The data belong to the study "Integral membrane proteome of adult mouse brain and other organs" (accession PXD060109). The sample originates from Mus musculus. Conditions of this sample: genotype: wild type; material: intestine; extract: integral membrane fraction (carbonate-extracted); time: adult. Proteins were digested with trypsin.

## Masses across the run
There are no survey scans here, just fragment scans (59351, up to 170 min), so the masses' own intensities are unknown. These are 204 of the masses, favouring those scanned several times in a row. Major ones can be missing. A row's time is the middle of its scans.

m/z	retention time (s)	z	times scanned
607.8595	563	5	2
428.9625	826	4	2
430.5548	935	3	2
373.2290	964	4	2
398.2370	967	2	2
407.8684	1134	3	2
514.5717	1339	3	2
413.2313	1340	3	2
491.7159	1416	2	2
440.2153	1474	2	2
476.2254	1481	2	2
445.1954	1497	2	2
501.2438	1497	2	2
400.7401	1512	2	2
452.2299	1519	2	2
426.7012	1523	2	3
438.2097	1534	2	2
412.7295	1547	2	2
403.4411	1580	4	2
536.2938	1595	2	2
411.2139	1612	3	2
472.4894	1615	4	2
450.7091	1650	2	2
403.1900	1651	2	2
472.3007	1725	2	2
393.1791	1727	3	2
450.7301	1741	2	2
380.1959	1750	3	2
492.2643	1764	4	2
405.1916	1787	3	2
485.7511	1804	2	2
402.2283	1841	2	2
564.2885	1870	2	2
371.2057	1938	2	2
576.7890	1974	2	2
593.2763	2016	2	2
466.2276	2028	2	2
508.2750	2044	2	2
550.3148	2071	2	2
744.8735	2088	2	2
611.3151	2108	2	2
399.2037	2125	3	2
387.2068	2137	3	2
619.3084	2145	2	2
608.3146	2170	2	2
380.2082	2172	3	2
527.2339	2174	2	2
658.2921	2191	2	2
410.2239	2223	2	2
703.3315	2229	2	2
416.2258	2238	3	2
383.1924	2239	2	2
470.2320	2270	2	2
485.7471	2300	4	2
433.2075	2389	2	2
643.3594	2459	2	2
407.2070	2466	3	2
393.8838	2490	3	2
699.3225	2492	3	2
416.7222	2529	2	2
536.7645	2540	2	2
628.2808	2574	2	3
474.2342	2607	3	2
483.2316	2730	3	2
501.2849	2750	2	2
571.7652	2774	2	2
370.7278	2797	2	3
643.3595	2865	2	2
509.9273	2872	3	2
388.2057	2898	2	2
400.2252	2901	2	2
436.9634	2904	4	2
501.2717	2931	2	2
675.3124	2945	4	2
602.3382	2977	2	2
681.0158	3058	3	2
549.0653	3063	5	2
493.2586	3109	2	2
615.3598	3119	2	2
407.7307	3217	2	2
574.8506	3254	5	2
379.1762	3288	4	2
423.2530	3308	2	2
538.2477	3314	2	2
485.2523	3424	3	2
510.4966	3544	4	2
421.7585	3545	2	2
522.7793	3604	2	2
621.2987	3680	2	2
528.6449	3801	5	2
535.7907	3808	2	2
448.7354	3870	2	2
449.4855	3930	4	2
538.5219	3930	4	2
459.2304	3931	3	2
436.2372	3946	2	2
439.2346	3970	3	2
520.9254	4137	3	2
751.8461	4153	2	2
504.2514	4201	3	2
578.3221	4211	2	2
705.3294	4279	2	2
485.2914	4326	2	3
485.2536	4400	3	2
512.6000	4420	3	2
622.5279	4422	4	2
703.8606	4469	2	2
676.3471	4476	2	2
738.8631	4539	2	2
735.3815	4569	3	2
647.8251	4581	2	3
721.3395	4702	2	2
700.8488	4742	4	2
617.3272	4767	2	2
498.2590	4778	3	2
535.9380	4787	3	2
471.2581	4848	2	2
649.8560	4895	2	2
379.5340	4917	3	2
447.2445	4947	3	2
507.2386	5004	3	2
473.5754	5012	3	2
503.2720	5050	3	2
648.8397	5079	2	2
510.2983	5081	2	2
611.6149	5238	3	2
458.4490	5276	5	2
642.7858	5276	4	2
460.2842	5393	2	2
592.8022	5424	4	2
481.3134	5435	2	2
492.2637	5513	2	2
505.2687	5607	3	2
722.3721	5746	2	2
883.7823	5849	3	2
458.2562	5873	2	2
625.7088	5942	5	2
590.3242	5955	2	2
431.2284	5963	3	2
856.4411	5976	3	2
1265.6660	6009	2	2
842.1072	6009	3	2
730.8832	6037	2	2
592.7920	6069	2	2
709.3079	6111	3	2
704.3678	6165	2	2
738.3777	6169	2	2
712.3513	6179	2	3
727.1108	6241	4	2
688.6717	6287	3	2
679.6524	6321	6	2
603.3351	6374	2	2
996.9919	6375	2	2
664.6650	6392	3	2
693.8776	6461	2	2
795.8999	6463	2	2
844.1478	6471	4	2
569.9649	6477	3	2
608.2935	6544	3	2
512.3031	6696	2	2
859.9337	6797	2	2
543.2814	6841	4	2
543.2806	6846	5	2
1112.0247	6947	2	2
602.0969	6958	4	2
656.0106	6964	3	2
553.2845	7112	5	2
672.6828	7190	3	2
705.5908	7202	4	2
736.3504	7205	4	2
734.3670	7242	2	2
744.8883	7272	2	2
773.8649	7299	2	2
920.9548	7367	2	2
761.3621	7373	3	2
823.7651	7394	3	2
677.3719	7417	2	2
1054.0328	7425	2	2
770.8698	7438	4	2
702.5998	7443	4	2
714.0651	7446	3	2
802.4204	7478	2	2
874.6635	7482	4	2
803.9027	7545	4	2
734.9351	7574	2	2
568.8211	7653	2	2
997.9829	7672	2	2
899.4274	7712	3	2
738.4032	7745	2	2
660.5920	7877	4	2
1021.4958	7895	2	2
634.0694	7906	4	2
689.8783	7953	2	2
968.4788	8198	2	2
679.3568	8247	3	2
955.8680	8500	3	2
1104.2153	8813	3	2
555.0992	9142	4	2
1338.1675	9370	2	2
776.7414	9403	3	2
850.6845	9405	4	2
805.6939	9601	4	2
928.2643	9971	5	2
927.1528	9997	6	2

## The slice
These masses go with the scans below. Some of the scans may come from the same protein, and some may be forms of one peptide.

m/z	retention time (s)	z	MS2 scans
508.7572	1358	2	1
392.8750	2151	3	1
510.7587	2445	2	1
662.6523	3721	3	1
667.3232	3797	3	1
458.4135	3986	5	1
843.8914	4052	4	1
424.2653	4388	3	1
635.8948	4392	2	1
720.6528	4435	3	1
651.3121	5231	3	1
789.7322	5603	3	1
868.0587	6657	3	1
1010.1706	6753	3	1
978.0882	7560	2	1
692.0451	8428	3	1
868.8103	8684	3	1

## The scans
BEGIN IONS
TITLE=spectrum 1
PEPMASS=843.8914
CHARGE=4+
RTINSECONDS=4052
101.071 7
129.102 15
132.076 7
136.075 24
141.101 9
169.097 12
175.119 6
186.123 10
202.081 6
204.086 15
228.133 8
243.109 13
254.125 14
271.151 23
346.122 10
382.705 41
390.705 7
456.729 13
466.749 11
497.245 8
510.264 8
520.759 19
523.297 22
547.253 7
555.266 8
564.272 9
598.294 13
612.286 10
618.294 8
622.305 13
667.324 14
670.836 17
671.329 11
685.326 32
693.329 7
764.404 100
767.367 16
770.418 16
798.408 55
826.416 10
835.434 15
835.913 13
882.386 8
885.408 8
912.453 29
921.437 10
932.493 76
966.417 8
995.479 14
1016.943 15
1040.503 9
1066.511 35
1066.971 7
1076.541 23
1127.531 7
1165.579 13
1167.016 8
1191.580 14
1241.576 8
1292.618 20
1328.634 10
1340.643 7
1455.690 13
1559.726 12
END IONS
Annotation: 523.30 (y5) | 764.40 (y8 +PGS) | 382.71 (y8++) | 835.43 (y9 +A) | 932.49 (y10 +P) | 466.75 (y10++) | 510.26 (y11++ +S) | 1076.54 (y12 +G) | 1191.58 (y13 +N[Deamidated]) | 1292.62 (y14 +T) | 1455.69 (y15 +Y) | 966.42 (y19++) | 1016.94 (y20++ +T) | 1167.02 (y23++ +SNV) | 271.15 (b2 +NR) | 497.25 (b4 +PE) | 598.29 (b5 +T) | 685.33 (b6 +S) | 798.41 (b7 +L) | 912.45 (b8 +N) | 456.73 (b8++) | 1040.50 (b9 +Q) | 520.76 (b9++) | 1127.53 (b10 +S) | 564.27 (b10++) | 1241.58 (b11 +N) | 1340.64 (b12 +V) | 670.84 (b12++) | 129.10 (y1-H2O) | 254.13 (b2-NH3) | 667.32 (b6-H2O) | 390.71 (b7-H2O++) | 555.27 (b10-H2O++) | 612.29 (b11-H2O++) | 885.41 (b16-NH3++) | 770.42 (a7) | 141.10 (int. PA-CO) | 169.10 (int. PA) | 202.08 (int. SN) | 228.13 (int. LN) | 243.11 (int. NQ) | 346.12 (int. TED) | 101.07 (Q immonium) | 136.08 (Y immonium)
Proposed sequence: NRPETSLNQSNVTTEDMYTN[Deamidated]GSPAPGSPAHAK, 98%

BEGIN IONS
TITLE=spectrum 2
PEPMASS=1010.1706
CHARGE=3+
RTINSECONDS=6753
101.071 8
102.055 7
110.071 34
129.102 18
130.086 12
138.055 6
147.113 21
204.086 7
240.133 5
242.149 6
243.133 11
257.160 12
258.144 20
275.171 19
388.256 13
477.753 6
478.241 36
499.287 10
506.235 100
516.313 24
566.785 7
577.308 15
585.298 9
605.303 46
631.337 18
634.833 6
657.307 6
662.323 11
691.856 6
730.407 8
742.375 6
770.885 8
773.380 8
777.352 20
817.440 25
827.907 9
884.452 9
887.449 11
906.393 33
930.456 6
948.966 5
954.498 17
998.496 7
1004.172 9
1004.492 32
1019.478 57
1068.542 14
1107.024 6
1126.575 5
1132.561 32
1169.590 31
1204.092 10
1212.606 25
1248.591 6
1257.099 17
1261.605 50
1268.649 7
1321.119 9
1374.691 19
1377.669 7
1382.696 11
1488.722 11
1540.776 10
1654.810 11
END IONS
Annotation: 147.11 (y1 +K) | 275.17 (y2 +Q) | 388.26 (y3 +L) | 516.31 (y4 +Q) | 631.34 (y5 +D) | 730.41 (y6 +V) | 817.44 (y7 +S) | 954.50 (y8 +H) | 477.75 (y8++) | 1068.54 (y9 +N) | 1169.59 (y10 +T) | 585.30 (y10++) | 1268.65 (y11 +V) | 634.83 (y11++) | 1382.70 (y12 +N) | 691.86 (y12++) | 742.38 (y13++ +T) | 1540.78 (y14 +G) | 770.89 (y14++) | 1654.81 (y15 +N) | 827.91 (y15++) | 884.45 (y16++ +I) | 948.97 (y17++ +E) | 1126.58 (y20++ +EIL) | 1212.61 (y22++ +GD) | 506.24 (b5) | 605.30 (b6 +V) | 662.32 (b7 +G) | 777.35 (b8 +D) | 906.39 (b9 +E) | 1019.48 (b10 +I) | 1132.56 (b11 +L) | 566.79 (b11++) | 1261.61 (b12 +E) | 1374.69 (b13 +I) | 1488.72 (b14 +N) | 773.38 (b15++ +G) | 930.46 (b18++ +TNV) | 1257.10 (b24++) | 1321.12 (b25++ +Q) | 1377.67 (b26++ +L) | 129.10 (y1-H2O) | 130.09 (y1-NH3) | 257.16 (y2-H2O) | 258.14 (y2-NH3) | 499.29 (y4-NH3) | 1204.09 (y22-NH3++) | 1248.59 (b24-NH3++) | 478.24 (a5) | 577.31 (a6) | 1004.17 (p-H2O+++) | 1004.49 (p-NH3+++) | 242.15 (int. QL) | 243.13 (int. EI) | 101.07 (Q immonium) | 102.06 (E immonium) | 110.07 (H immonium)
Proposed sequence: [Gln->pyro-Glu]-QGSLHVGDEILEINGTNVTNHSVDQLQK, 99%

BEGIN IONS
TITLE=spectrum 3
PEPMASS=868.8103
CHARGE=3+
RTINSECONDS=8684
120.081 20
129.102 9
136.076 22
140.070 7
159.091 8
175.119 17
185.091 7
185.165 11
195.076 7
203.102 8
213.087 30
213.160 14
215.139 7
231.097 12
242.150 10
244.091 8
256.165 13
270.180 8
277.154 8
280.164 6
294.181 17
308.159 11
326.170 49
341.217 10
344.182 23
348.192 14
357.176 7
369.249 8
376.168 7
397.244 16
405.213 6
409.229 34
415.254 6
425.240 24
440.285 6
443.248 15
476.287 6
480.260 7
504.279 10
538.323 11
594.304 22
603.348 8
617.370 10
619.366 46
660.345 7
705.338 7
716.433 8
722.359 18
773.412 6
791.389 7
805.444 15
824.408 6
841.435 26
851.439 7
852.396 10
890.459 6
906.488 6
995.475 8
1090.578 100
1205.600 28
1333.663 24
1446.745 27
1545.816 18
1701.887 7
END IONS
Annotation: 175.12 (y1 +R) | 409.23 (y3 +PH) | 619.37 (y5 +PL) | 805.44 (y6 +W) | 906.49 (y7 +T) | 1090.58 (y9 +PS) | 1205.60 (y10 +D) | 1333.66 (y11 +Q) | 1446.75 (y12 +L) | 1545.82 (y13 +V) | 773.41 (y13++) | 1701.89 (y15 +GV) | 231.10 (b2 +ET) | 344.18 (b3 +L) | 443.25 (b4 +V) | 594.30 (y10-H2O++) | 213.09 (b2-H2O) | 326.17 (b3-H2O) | 425.24 (b4-H2O) | 538.32 (b5-H2O) | 203.10 (a2) | 415.25 (a4) | 185.09 (int. PS) | 185.17 (int. LV-CO) | 213.16 (int. LV) | 215.14 (int. TL) | 242.15 (int. LQ) | 244.09 (int. QD) | 256.17 (int. GVV) | 270.18 (int. LGV) | 277.15 (int. LY) | 341.22 (int. VLQ) | 348.19 (int. LYA) | 357.18 (int. LQD) | 369.25 (int. LGVV) | 405.21 (int. YALG) | 440.29 (int. VVLQ) | 136.08 (Y immonium) | 159.09 (W immonium)
Proposed sequence: ETLVLYALGVVLQDPSTWPLPHR, 99%

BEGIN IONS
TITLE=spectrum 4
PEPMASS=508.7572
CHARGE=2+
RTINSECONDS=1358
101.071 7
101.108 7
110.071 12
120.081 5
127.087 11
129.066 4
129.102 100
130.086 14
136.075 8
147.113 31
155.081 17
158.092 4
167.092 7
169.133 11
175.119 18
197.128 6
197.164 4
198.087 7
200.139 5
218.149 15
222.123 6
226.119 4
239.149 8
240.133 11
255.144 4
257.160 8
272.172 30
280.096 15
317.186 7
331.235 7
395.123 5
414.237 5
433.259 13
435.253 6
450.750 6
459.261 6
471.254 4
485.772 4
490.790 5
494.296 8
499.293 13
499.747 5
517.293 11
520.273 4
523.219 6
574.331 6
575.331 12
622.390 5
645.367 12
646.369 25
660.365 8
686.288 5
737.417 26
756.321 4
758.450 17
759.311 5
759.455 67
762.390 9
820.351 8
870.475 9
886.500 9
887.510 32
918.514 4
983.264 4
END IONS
Annotation: 147.11 (y1 +K) | 218.15 (y2 +A) | 331.24 (y3 +L) | 494.30 (y4 +Y) | 622.39 (y5 +K) | 737.42 (y6 +D) | 433.26 (y7++ +K) | 280.10 (b2 +C[Trioxidation]K) | 395.12 (b3 +D) | 523.22 (b4 +K) | 686.29 (b5 +Y) | 129.10 (y1-H2O) | 130.09 (y1-NH3) | 200.14 (y2-H2O) | 499.75 (p-H2O++) | 520.27 (int. DKYL) | 101.11 (K immonium) | 136.08 (Y immonium)
Proposed sequence: C[Trioxidation]KDKYLAK, 90%

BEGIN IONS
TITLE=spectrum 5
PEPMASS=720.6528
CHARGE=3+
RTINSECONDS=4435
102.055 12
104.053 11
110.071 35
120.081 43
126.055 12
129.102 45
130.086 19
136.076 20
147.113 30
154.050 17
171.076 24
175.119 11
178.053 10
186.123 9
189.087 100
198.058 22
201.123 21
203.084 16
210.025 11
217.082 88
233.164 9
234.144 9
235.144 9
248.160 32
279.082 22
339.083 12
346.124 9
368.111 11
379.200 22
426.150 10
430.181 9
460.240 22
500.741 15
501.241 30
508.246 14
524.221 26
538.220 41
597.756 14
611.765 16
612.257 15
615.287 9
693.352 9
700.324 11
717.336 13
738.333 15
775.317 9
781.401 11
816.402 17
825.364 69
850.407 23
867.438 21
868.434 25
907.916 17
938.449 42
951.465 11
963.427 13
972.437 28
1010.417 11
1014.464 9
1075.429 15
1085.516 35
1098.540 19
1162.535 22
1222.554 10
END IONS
Annotation: 147.11 (y1 +K) | 248.16 (y2 +T) | 379.20 (y3 +M) | 508.25 (y4 +E) | 738.33 (y6 +TE) | 825.36 (y7 +S) | 938.45 (y8 +I) | 1085.52 (y9 +F) | 850.41 (y14++) | 907.92 (y15++ +D) | 972.44 (y16++ +E) | 217.08 (b2 +SE) | 346.12 (b3 +E) | 775.32 (b7) | 1075.43 (b9 +YH) | 538.22 (b9++) | 129.10 (y1-H2O) | 130.09 (y1-NH3) | 963.43 (y16-H2O++) | 189.09 (a2) | 186.12 (int. GK) | 201.12 (int. IS) | 102.06 (E immonium) | 104.05 (M immonium) | 110.07 (H immonium) | 120.08 (F immonium) | 136.08 (Y immonium)
Proposed sequence: SEEDGKEYHFISTEEMTK, 99%

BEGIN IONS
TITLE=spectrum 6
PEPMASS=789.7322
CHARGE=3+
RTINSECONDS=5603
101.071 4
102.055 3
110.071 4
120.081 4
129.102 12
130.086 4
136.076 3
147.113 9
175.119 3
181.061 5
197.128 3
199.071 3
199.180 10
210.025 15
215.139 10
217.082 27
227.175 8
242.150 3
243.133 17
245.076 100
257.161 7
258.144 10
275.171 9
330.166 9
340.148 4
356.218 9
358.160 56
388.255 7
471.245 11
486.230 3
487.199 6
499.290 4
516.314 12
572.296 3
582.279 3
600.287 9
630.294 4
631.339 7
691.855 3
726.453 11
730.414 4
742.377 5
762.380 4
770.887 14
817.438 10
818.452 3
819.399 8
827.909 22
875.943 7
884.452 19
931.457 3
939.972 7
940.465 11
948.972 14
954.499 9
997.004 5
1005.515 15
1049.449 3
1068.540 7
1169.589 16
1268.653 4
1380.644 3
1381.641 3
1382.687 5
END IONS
Relative to scan 2, the neutral mass is about 661.32 Da lighter. Shared peaks include scan 2's y9, y10, y11, y12++, y13++, y14++, y15++ and y17++. Moved by the same mass: scan 2's b9 to 245.08 (b2 here), b10 to 358.16 (b3 here), b11 to 471.25 (b4 here), b12 to 600.29 (b5 here).
Annotation: 147.11 (y1 +K) | 275.17 (y2 +Q) | 388.26 (y3 +L) | 516.31 (y4 +Q) | 631.34 (y5 +D) | 730.41 (y6 +V) | 817.44 (y7 +S) | 954.50 (y8 +H) | 1068.54 (y9 +N) | 1169.59 (y10 +T) | 1268.65 (y11 +V) | 691.86 (y12++ +N) | 742.38 (y13++ +T) | 770.89 (y14++ +G) | 827.91 (y15++ +N) | 948.97 (y17++ +EI) | 1005.52 (y18++ +L) | 245.08 (b2 +DE) | 358.16 (b3 +I) | 471.25 (b4 +L) | 600.29 (b5 +E) | 129.10 (y1-H2O) | 130.09 (y1-NH3) | 257.16 (y2-H2O) | 258.14 (y2-NH3) | 499.29 (y4-NH3) | 762.38 (y14-NH3++) | 875.94 (y16-NH3++) | 939.97 (y17-H2O++) | 940.47 (y17-NH3++) | 997.00 (y18-NH3++) | 340.15 (b3-H2O) | 582.28 (b5-H2O) | 217.08 (a2) | 330.17 (a3) | 572.30 (a5) | 199.18 (int. IL-CO) | 215.14 (int. EI-CO) | 227.18 (int. IL) | 242.15 (int. QL) | 243.13 (int. EI) | 356.22 (int. EIL) | 101.07 (Q immonium) | 102.06 (E immonium) | 110.07 (H immonium)
Proposed sequence: DEILEINGTNVTNHSVDQLQK, 99%

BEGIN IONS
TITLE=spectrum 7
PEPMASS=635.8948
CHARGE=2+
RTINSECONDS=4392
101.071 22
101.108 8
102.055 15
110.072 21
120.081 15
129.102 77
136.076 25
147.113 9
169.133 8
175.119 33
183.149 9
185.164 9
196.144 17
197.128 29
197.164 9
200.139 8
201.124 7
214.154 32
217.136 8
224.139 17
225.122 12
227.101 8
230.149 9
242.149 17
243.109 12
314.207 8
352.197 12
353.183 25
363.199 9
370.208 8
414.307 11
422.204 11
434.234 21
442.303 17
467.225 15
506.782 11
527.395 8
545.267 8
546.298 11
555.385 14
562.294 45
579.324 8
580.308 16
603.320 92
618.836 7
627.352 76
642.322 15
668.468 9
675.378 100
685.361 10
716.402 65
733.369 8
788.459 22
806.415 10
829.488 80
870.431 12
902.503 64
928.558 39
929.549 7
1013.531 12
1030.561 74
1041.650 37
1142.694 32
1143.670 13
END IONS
Annotation: 175.12 (y1 +R) | 546.30 (y6) | 603.32 (y7 +G) | 716.40 (y8 +I) | 829.49 (y9 +L) | 928.56 (y10 +V) | 1041.65 (y11 +L) | 1142.69 (y12 +T) | 230.15 (b2 +KT) | 442.30 (b4 +LV) | 555.39 (b5 +L) | 668.47 (b6 +I) | 101.11 (a1) | 414.31 (a4) | 527.40 (a5) | 314.21 (int. TLV)
Proposed sequence: KTLVLIGASGVGR, 99%
Another precursor seems to contribute: QLQNIIQATSR/2 at m/z 636.36, with 242.15 (b2) | 363.20 (y3) | 370.21 (b3) | 434.23 (y4) | 562.29 (y5) | 675.38 (y6) | 788.46 (y7) | 902.50 (y8) | 1030.56 (y9)

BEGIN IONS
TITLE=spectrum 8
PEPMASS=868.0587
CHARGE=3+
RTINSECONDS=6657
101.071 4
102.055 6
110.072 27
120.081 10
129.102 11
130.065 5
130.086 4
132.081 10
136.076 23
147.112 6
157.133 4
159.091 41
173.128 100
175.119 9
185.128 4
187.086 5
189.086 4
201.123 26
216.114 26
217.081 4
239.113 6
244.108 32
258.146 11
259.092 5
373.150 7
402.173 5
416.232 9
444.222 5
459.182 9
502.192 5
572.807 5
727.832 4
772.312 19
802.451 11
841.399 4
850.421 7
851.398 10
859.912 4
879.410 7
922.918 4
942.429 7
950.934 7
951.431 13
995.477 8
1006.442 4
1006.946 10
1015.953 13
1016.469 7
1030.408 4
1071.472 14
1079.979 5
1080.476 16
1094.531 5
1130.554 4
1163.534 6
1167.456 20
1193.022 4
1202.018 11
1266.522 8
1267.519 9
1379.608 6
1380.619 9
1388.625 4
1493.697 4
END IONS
Annotation: 459.18 (y4) | 772.31 (y7 +PSE) | 1030.41 (y9 +EE) | 1167.46 (y10 +H) | 1266.52 (y11 +V) | 1379.61 (y12 +L) | 950.93 (y17++) | 1079.98 (y19++ +EE) | 201.12 (b2 +SI) | 258.15 (b3 +G) | 444.22 (b4 +W) | 851.40 (b15++) | 1006.44 (y18-H2O++) | 173.13 (a2) | 416.23 (a4) | 189.09 (int. TS) | 216.11 (int. GW-CO) | 217.08 (int. SE) | 239.11 (int. HT) | 244.11 (int. GW) | 259.09 (int. EE) | 373.15 (int. GWE) | 502.19 (int. GWEE) | 102.06 (E immonium) | 110.07 (H immonium) | 136.08 (Y immonium) | 159.09 (W immonium) | 951.43 (y17++ 13C) | 1267.52 (y11 13C) | 1380.62 (y12 13C)
Proposed sequence: SIGWEEGSYTLLVHEEPSEHTSD, 99%

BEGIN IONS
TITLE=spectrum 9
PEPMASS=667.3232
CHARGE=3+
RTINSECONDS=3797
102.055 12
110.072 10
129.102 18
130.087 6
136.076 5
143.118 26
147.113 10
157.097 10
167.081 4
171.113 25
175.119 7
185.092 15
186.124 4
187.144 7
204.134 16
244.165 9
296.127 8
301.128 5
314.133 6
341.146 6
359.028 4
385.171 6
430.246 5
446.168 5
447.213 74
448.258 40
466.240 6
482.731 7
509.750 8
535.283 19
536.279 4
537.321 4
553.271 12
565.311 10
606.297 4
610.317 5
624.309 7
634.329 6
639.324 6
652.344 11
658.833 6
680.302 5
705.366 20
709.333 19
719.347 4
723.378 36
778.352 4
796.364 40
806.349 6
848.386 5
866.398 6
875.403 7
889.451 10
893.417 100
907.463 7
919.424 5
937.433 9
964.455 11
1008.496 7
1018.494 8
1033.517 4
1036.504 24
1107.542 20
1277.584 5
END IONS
Annotation: 147.11 (y1 +K) | 204.13 (y2 +G) | 448.26 (y4 +PF) | 535.28 (y5 +S) | 709.33 (y6 +C[Propionamide]) | 796.36 (y7 +S) | 893.42 (y8 +P) | 447.21 (y8++) | 964.46 (y9 +A) | 482.73 (y9++) | 1277.58 (y12 +PSE) | 171.11 (b2 +VA) | 565.31 (b6) | 652.34 (b7 +S) | 723.38 (b8 +A) | 907.46 (b10 +PS) | 1036.50 (b11 +E) | 1107.54 (b12 +A) | 129.10 (y1-H2O) | 130.09 (y1-NH3) | 186.12 (y2-H2O) | 430.25 (y4-H2O) | 778.35 (y7-H2O) | 875.40 (y8-H2O) | 634.33 (b7-H2O) | 705.37 (b8-H2O) | 889.45 (b10-H2O) | 1018.49 (b11-H2O) | 509.75 (b11-H2O++) | 143.12 (a2) | 157.10 (int. PS-CO) | 167.08 (int. PS-H2O) | 185.09 (int. PS) | 314.13 (int. PSE) | 385.17 (int. APSE) | 446.17 (int. PSC[Propionamide]S) | 102.06 (E immonium) | 110.07 (H immonium)
Proposed sequence: VASVAHSAPSEAPSC[Propionamide]SPFGK, 75% / none of these, 25%

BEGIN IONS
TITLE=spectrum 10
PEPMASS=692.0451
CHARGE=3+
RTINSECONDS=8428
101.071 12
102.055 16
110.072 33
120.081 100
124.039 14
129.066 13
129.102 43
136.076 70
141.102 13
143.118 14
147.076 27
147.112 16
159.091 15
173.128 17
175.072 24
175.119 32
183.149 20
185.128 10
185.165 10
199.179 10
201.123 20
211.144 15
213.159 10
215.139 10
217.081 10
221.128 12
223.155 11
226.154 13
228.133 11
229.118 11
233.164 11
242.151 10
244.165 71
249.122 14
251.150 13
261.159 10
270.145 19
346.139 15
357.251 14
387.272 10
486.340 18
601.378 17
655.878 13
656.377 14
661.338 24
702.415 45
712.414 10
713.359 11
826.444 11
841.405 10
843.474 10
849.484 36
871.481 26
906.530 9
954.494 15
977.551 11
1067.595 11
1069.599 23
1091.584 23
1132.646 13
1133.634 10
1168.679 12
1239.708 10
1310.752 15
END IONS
Annotation: 147.11 (y1 +K) | 244.17 (y2 +P) | 357.25 (y3 +L) | 906.53 (y8) | 1069.60 (y9 +Y) | 1168.68 (y10 +V) | 1239.71 (y11 +A) | 1310.75 (y12 +A) | 655.88 (y12++) | 712.41 (y13++ +L) | 175.07 (b2 +SS) | 129.10 (y1-H2O) | 226.15 (y2-H2O) | 270.15 (b3-H2O) | 147.08 (a2) | 242.15 (int. AAV) | 102.06 (E immonium) | 110.07 (H immonium) | 120.08 (F immonium) | 136.08 (Y immonium) | 656.38 (y12++ 13C)
Proposed sequence: SSLDTFLAAVYEHAVILPK, 99%

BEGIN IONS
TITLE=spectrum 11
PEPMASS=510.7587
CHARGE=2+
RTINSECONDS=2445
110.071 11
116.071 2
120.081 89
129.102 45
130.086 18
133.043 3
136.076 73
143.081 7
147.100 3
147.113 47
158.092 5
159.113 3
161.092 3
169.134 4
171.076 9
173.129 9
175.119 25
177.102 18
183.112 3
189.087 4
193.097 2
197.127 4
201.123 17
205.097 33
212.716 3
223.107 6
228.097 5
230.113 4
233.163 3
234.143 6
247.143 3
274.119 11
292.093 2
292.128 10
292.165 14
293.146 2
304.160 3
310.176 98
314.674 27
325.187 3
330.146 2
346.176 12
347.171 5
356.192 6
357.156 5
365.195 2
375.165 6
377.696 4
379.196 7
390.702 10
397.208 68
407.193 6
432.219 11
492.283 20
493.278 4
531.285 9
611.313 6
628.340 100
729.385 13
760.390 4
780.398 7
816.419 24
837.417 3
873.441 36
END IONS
Annotation: 175.12 (y1 +R) | 304.16 (y2 +E) | 432.22 (y3 +Q) | 531.29 (y4 +V) | 628.34 (y5 +P) | 314.67 (y5++) | 729.39 (y6 +T) | 365.20 (y6++) | 816.42 (y7 +S) | 873.44 (y8 +G) | 205.10 (b2 +FG) | 292.13 (b3 +S) | 158.09 (y1-NH3) | 611.31 (y5-NH3) | 356.19 (y6-H2O++) | 274.12 (b3-H2O) | 375.17 (b4-H2O) | 177.10 (a2) | 161.09 (int. ST-CO) | 169.13 (int. PV-CO) | 171.08 (int. ST-H2O) | 189.09 (int. ST) | 197.13 (int. PV) | 325.19 (int. PVQ) | 120.08 (F immonium)
Proposed sequence: FGSTPVQER, 99%

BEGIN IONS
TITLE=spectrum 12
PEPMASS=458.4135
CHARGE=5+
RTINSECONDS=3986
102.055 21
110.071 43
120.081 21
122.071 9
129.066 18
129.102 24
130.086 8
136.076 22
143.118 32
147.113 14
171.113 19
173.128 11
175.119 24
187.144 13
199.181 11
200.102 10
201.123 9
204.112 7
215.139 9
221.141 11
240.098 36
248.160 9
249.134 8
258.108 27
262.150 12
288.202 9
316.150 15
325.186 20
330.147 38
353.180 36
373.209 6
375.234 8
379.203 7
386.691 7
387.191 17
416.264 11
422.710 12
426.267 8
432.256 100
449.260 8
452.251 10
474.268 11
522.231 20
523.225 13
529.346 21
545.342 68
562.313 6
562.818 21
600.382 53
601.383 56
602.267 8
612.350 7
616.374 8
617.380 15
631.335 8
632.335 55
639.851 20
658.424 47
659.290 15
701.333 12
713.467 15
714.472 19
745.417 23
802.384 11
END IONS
Compared with scan 5, the neutral mass is about 128.09 Da heavier. Shared peaks include that scan's y1, y2 and y3. Shifted by that mass, divided by the ion's charge: that scan's b9++ to 602.27 (b10++ here).
Annotation: 147.11 (y1 +K) | 248.16 (y2 +T) | 379.20 (y3 +M) | 602.27 (b10++) | 129.10 (y1-H2O) | 130.09 (y1-NH3) | 102.06 (E immonium) | 110.07 (H immonium) | 120.08 (F immonium) | 136.08 (Y immonium)
Proposed sequence: KSEEDGKEYHFISTEEMTK, 60% / none of these, 40%

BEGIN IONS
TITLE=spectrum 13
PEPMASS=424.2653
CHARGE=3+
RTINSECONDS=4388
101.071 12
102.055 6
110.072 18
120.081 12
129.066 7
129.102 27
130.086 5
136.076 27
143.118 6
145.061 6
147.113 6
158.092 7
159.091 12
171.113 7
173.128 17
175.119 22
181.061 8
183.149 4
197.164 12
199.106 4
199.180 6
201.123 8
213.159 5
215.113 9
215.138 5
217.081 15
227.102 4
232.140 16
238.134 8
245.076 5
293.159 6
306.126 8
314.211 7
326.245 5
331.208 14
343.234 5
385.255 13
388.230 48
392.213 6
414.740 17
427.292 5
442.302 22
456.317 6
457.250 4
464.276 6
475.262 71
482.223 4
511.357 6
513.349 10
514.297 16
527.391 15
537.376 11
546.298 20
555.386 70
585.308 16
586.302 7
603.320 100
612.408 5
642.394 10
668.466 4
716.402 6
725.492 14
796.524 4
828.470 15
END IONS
Same neutral mass as scan 7, in a different charge state and at about the same time. Shared peaks include scan 7's b4, b5, b6, y1, y6, y7 and y8.
Annotation: 175.12 (y1 +R) | 232.14 (y2 +G) | 331.21 (y3 +V) | 388.23 (y4 +G) | 475.26 (y5 +S) | 238.13 (y5++) | 546.30 (y6 +A) | 603.32 (y7 +G) | 716.40 (y8 +I) | 343.23 (b3 +KTL) | 442.30 (b4 +V) | 555.39 (b5 +L) | 668.47 (b6 +I) | 725.49 (b7 +G) | 796.52 (b8 +A) | 158.09 (y1-NH3) | 215.11 (y2-NH3) | 457.25 (y5-H2O) | 585.31 (y7-H2O) | 293.16 (y7-H2O++) | 537.38 (b5-H2O) | 527.39 (a5) | 101.07 (int. GA-CO) | 129.07 (int. GA) | 143.12 (int. IG-CO) | 145.06 (int. SG) | 171.11 (int. IG) | 213.16 (int. LV) | 215.14 (int. TL) | 326.25 (int. LVL) | 427.29 (int. TLVL)
Proposed sequence: KTLVLIGASGVGR, 99%
Another precursor seems to contribute: DETVWEKPLR/3 at m/z 424.89, with 245.08 (b2) | 385.26 (y3) | 513.35 (y4) | 642.39 (y5) | 828.47 (y6)

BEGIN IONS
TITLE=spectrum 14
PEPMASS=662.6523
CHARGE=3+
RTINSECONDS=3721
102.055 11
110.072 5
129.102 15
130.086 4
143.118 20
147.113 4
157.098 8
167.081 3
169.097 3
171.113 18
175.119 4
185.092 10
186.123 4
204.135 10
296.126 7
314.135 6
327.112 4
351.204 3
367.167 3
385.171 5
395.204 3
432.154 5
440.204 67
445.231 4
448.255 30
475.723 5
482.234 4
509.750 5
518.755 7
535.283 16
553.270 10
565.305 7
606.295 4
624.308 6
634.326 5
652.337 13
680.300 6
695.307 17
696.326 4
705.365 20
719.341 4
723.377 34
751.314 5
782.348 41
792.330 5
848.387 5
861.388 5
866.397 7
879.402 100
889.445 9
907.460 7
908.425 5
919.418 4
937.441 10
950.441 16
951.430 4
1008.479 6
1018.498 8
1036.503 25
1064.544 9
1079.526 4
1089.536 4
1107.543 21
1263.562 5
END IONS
Annotation: 147.11 (y1 +K) | 204.14 (y2 +G) | 351.20 (y3 +F) | 448.26 (y4 +P) | 535.28 (y5 +S) | 782.35 (y7 +SC[Carbamidomethyl]) | 879.40 (y8 +P) | 440.20 (y8++) | 950.44 (y9 +A) | 475.72 (y9++) | 1263.56 (y12 +PSE) | 908.43 (y18++) | 171.11 (b2 +VA) | 565.31 (b6) | 652.34 (b7 +S) | 723.38 (b8 +A) | 907.46 (b10 +PS) | 1036.50 (b11 +E) | 518.76 (b11++) | 1107.54 (b12 +A) | 129.10 (y1-H2O) | 130.09 (y1-NH3) | 186.12 (y2-H2O) | 861.39 (y8-H2O) | 634.33 (b7-H2O) | 705.37 (b8-H2O) | 889.45 (b10-H2O) | 445.23 (b10-H2O++) | 1018.50 (b11-H2O) | 509.75 (b11-H2O++) | 1089.54 (b12-H2O) | 143.12 (a2) | 157.10 (int. PS-CO) | 167.08 (int. PS-H2O) | 169.10 (int. AP) | 185.09 (int. PS) | 296.13 (int. PSE-H2O) | 314.14 (int. PSE) | 385.17 (int. APSE) | 395.20 (int. SVAH) | 432.15 (int. PSC[Carbamidomethyl]S) | 102.06 (E immonium) | 110.07 (H immonium)
Proposed sequence: VASVAHSAPSEAPSC[Carbamidomethyl]SPFGK, 99%

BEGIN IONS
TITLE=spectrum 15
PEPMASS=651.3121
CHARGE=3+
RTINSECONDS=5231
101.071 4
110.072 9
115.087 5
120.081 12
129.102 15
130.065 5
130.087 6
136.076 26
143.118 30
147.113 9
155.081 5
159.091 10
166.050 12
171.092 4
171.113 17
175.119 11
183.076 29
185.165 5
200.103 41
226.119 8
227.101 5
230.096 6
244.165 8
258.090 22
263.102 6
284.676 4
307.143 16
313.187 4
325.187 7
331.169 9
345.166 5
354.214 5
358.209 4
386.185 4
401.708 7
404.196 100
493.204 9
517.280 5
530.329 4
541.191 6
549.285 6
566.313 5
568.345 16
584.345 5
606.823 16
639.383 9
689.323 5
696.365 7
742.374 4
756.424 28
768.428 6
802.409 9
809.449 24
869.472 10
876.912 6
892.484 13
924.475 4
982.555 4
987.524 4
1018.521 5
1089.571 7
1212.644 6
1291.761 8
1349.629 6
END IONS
Annotation: 147.11 (y1 +K) | 307.14 (y2 +C[Carbamidomethyl]) | 404.20 (y3 +P) | 517.28 (y4 +I) | 987.52 (y8) | 1212.64 (y10 +PQ) | 606.82 (y10++) | 876.91 (y14++) | 200.10 (b2 +AQ) | 129.10 (y1-H2O) | 130.09 (y1-NH3) | 386.19 (y3-H2O) | 183.08 (b2-NH3) | 354.21 (int. PQK) | 541.19 (int. FDYD) | 696.37 (int. PQKDNL) | 101.07 (Q immonium) | 120.08 (F immonium) | 136.08 (Y immonium)
Proposed sequence: AQFDYDPQKDNLIPC[Carbamidomethyl]K, 90%
Another precursor seems to contribute: VAPEEHPVLLTEAPLNPK/3 at m/z 652.03, with 171.11 (b2) | 244.17 (y2) | 358.21 (y3) | 568.35 (y5) | 639.38 (y6) | 768.43 (y7) | 869.47 (y8) | 982.56 (y9) | 1291.76 (y12)

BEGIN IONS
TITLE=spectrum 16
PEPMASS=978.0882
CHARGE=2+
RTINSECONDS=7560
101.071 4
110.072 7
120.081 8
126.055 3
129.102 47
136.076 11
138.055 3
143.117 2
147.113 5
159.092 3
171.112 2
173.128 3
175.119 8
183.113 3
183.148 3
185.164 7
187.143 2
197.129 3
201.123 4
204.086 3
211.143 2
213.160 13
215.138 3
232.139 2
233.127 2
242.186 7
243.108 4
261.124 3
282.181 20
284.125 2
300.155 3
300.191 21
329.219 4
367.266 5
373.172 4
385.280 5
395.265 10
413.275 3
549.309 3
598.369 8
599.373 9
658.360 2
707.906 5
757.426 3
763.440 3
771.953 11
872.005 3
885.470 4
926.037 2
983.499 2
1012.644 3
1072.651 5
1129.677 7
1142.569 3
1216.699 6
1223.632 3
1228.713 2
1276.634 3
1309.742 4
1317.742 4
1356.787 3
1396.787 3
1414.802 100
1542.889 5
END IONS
Annotation: 175.12 (y1 +R) | 232.14 (y2 +G) | 549.31 (y5 +GLF) | 763.44 (y7 +TI) | 1072.65 (y10 +PVL) | 1129.68 (y11 +G) | 1216.70 (y12 +S) | 1317.74 (y13 +T) | 1414.80 (y14 +P) | 707.91 (y14++) | 1542.89 (y15 +K) | 771.95 (y15++) | 872.01 (y17++ +SL) | 213.16 (b2 +LV) | 300.19 (b3 +S) | 413.28 (b4 +L) | 1396.79 (y14-H2O) | 282.18 (b3-H2O) | 395.27 (b4-H2O) | 185.16 (a2) | 385.28 (a4) | 143.12 (int. IG-CO) | 171.11 (int. IG) | 173.13 (int. SL-CO) | 183.11 (int. SL-H2O) | 187.14 (int. LT-CO) | 197.13 (int. PV) | 201.12 (int. SL) | 215.14 (int. LT) | 242.19 (int. LK) | 329.22 (int. SLK) | 120.08 (F immonium)
Proposed sequence: LVSLKPTSGPVLTIGLFGR, 99%

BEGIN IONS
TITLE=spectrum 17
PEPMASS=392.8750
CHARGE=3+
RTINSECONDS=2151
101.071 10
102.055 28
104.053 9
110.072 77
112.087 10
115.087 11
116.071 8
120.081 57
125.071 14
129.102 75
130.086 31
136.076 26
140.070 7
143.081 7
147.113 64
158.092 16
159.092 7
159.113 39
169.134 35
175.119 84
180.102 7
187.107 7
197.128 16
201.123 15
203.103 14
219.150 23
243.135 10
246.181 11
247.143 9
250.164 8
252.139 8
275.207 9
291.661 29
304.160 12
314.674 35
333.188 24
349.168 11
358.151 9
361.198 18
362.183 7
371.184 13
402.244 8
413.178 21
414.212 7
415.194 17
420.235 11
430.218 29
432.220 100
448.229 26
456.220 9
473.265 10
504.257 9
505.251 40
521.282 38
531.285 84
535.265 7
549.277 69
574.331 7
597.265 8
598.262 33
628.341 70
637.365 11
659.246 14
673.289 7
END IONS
Against scan 11, the neutral mass is about 156.10 Da heavier. The peaks in common include that scan's y1, y2, y3, y4, y5 and y5++. Shifted by that mass: that scan's b2 to 361.20 (b3 here), b3 to 448.23 (b4 here).
Annotation: 175.12 (y1 +R) | 304.16 (y2 +E) | 432.22 (y3 +Q) | 531.29 (y4 +V) | 628.34 (y5 +P) | 314.67 (y5++) | 361.20 (b3 +RFG) | 448.23 (b4 +S) | 549.28 (b5 +T) | 158.09 (y1-NH3) | 414.21 (y3-H2O) | 415.19 (y3-NH3) | 430.22 (b4-H2O) | 420.24 (a4) | 521.28 (a5) | 169.13 (int. PV-CO) | 197.13 (int. PV) | 101.07 (Q immonium) | 102.06 (E immonium) | 112.09 (R-NH3 immonium) | 120.08 (F immonium)
Proposed sequence: RFGSTPVQER, 99%

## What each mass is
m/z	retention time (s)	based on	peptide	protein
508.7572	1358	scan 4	C[Trioxidation]KDKYLAK	Mpp1
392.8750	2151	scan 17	RFGSTPVQER	Vnn1
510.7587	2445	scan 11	FGSTPVQER	Vnn1
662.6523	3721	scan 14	VASVAHSAPSEAPSC[Carbamidomethyl]SPFGK	Mpp1
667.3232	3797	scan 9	VASVAHSAPSEAPSC[Propionamide]SPFGK (uncertain)	Mpp1, if the peptide is right
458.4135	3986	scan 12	KSEEDGKEYHFISTEEMTK (uncertain)	Mpp1, if the peptide is right
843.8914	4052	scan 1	NRPETSLNQSNVTTEDMYTN[Deamidated]GSPAPGSPAHAK	Mpp1
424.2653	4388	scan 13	KTLVLIGASGVGR	Mpp1
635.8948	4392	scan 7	KTLVLIGASGVGR	Mpp1
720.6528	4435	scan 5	SEEDGKEYHFISTEEMTK	Mpp1
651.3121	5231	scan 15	AQFDYDPQKDNLIPC[Carbamidomethyl]K	Mpp1
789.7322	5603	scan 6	DEILEINGTNVTNHSVDQLQK	Mpp1
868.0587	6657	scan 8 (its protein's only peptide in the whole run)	SIGWEEGSYTLLVHEEPSEHTSD	Slc46a3 (rests on one peptide)
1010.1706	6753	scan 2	[Gln->pyro-Glu]-QGSLHVGDEILEINGTNVTNHSVDQLQK	Mpp1
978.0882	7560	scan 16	LVSLKPTSGPVLTIGLFGR	Vnn1
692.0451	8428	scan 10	SSLDTFLAAVYEHAVILPK	Vnn1
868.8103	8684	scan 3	ETLVLYALGVVLQDPSTWPLPHR	Cyp20a1

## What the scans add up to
- Scans 1, 2, 4, 5, 6, 7, 13, 14 and 15: 8 peptides of 55 kDa erythrocyte membrane protein (Mpp1, P70290). These scans cover residues 31-62, 108-135, 165-180, 228-247, 251-258, 283-295 and 324-341 of its 466 residues. Scans 9 and 12 may belong here too.
- Scans 10, 11, 16 and 17: 4 peptides of Pantetheinase (Vnn1, Q9Z0K8). These scans cover residues 22-40, 116-125 and 461-479 of its 512 residues.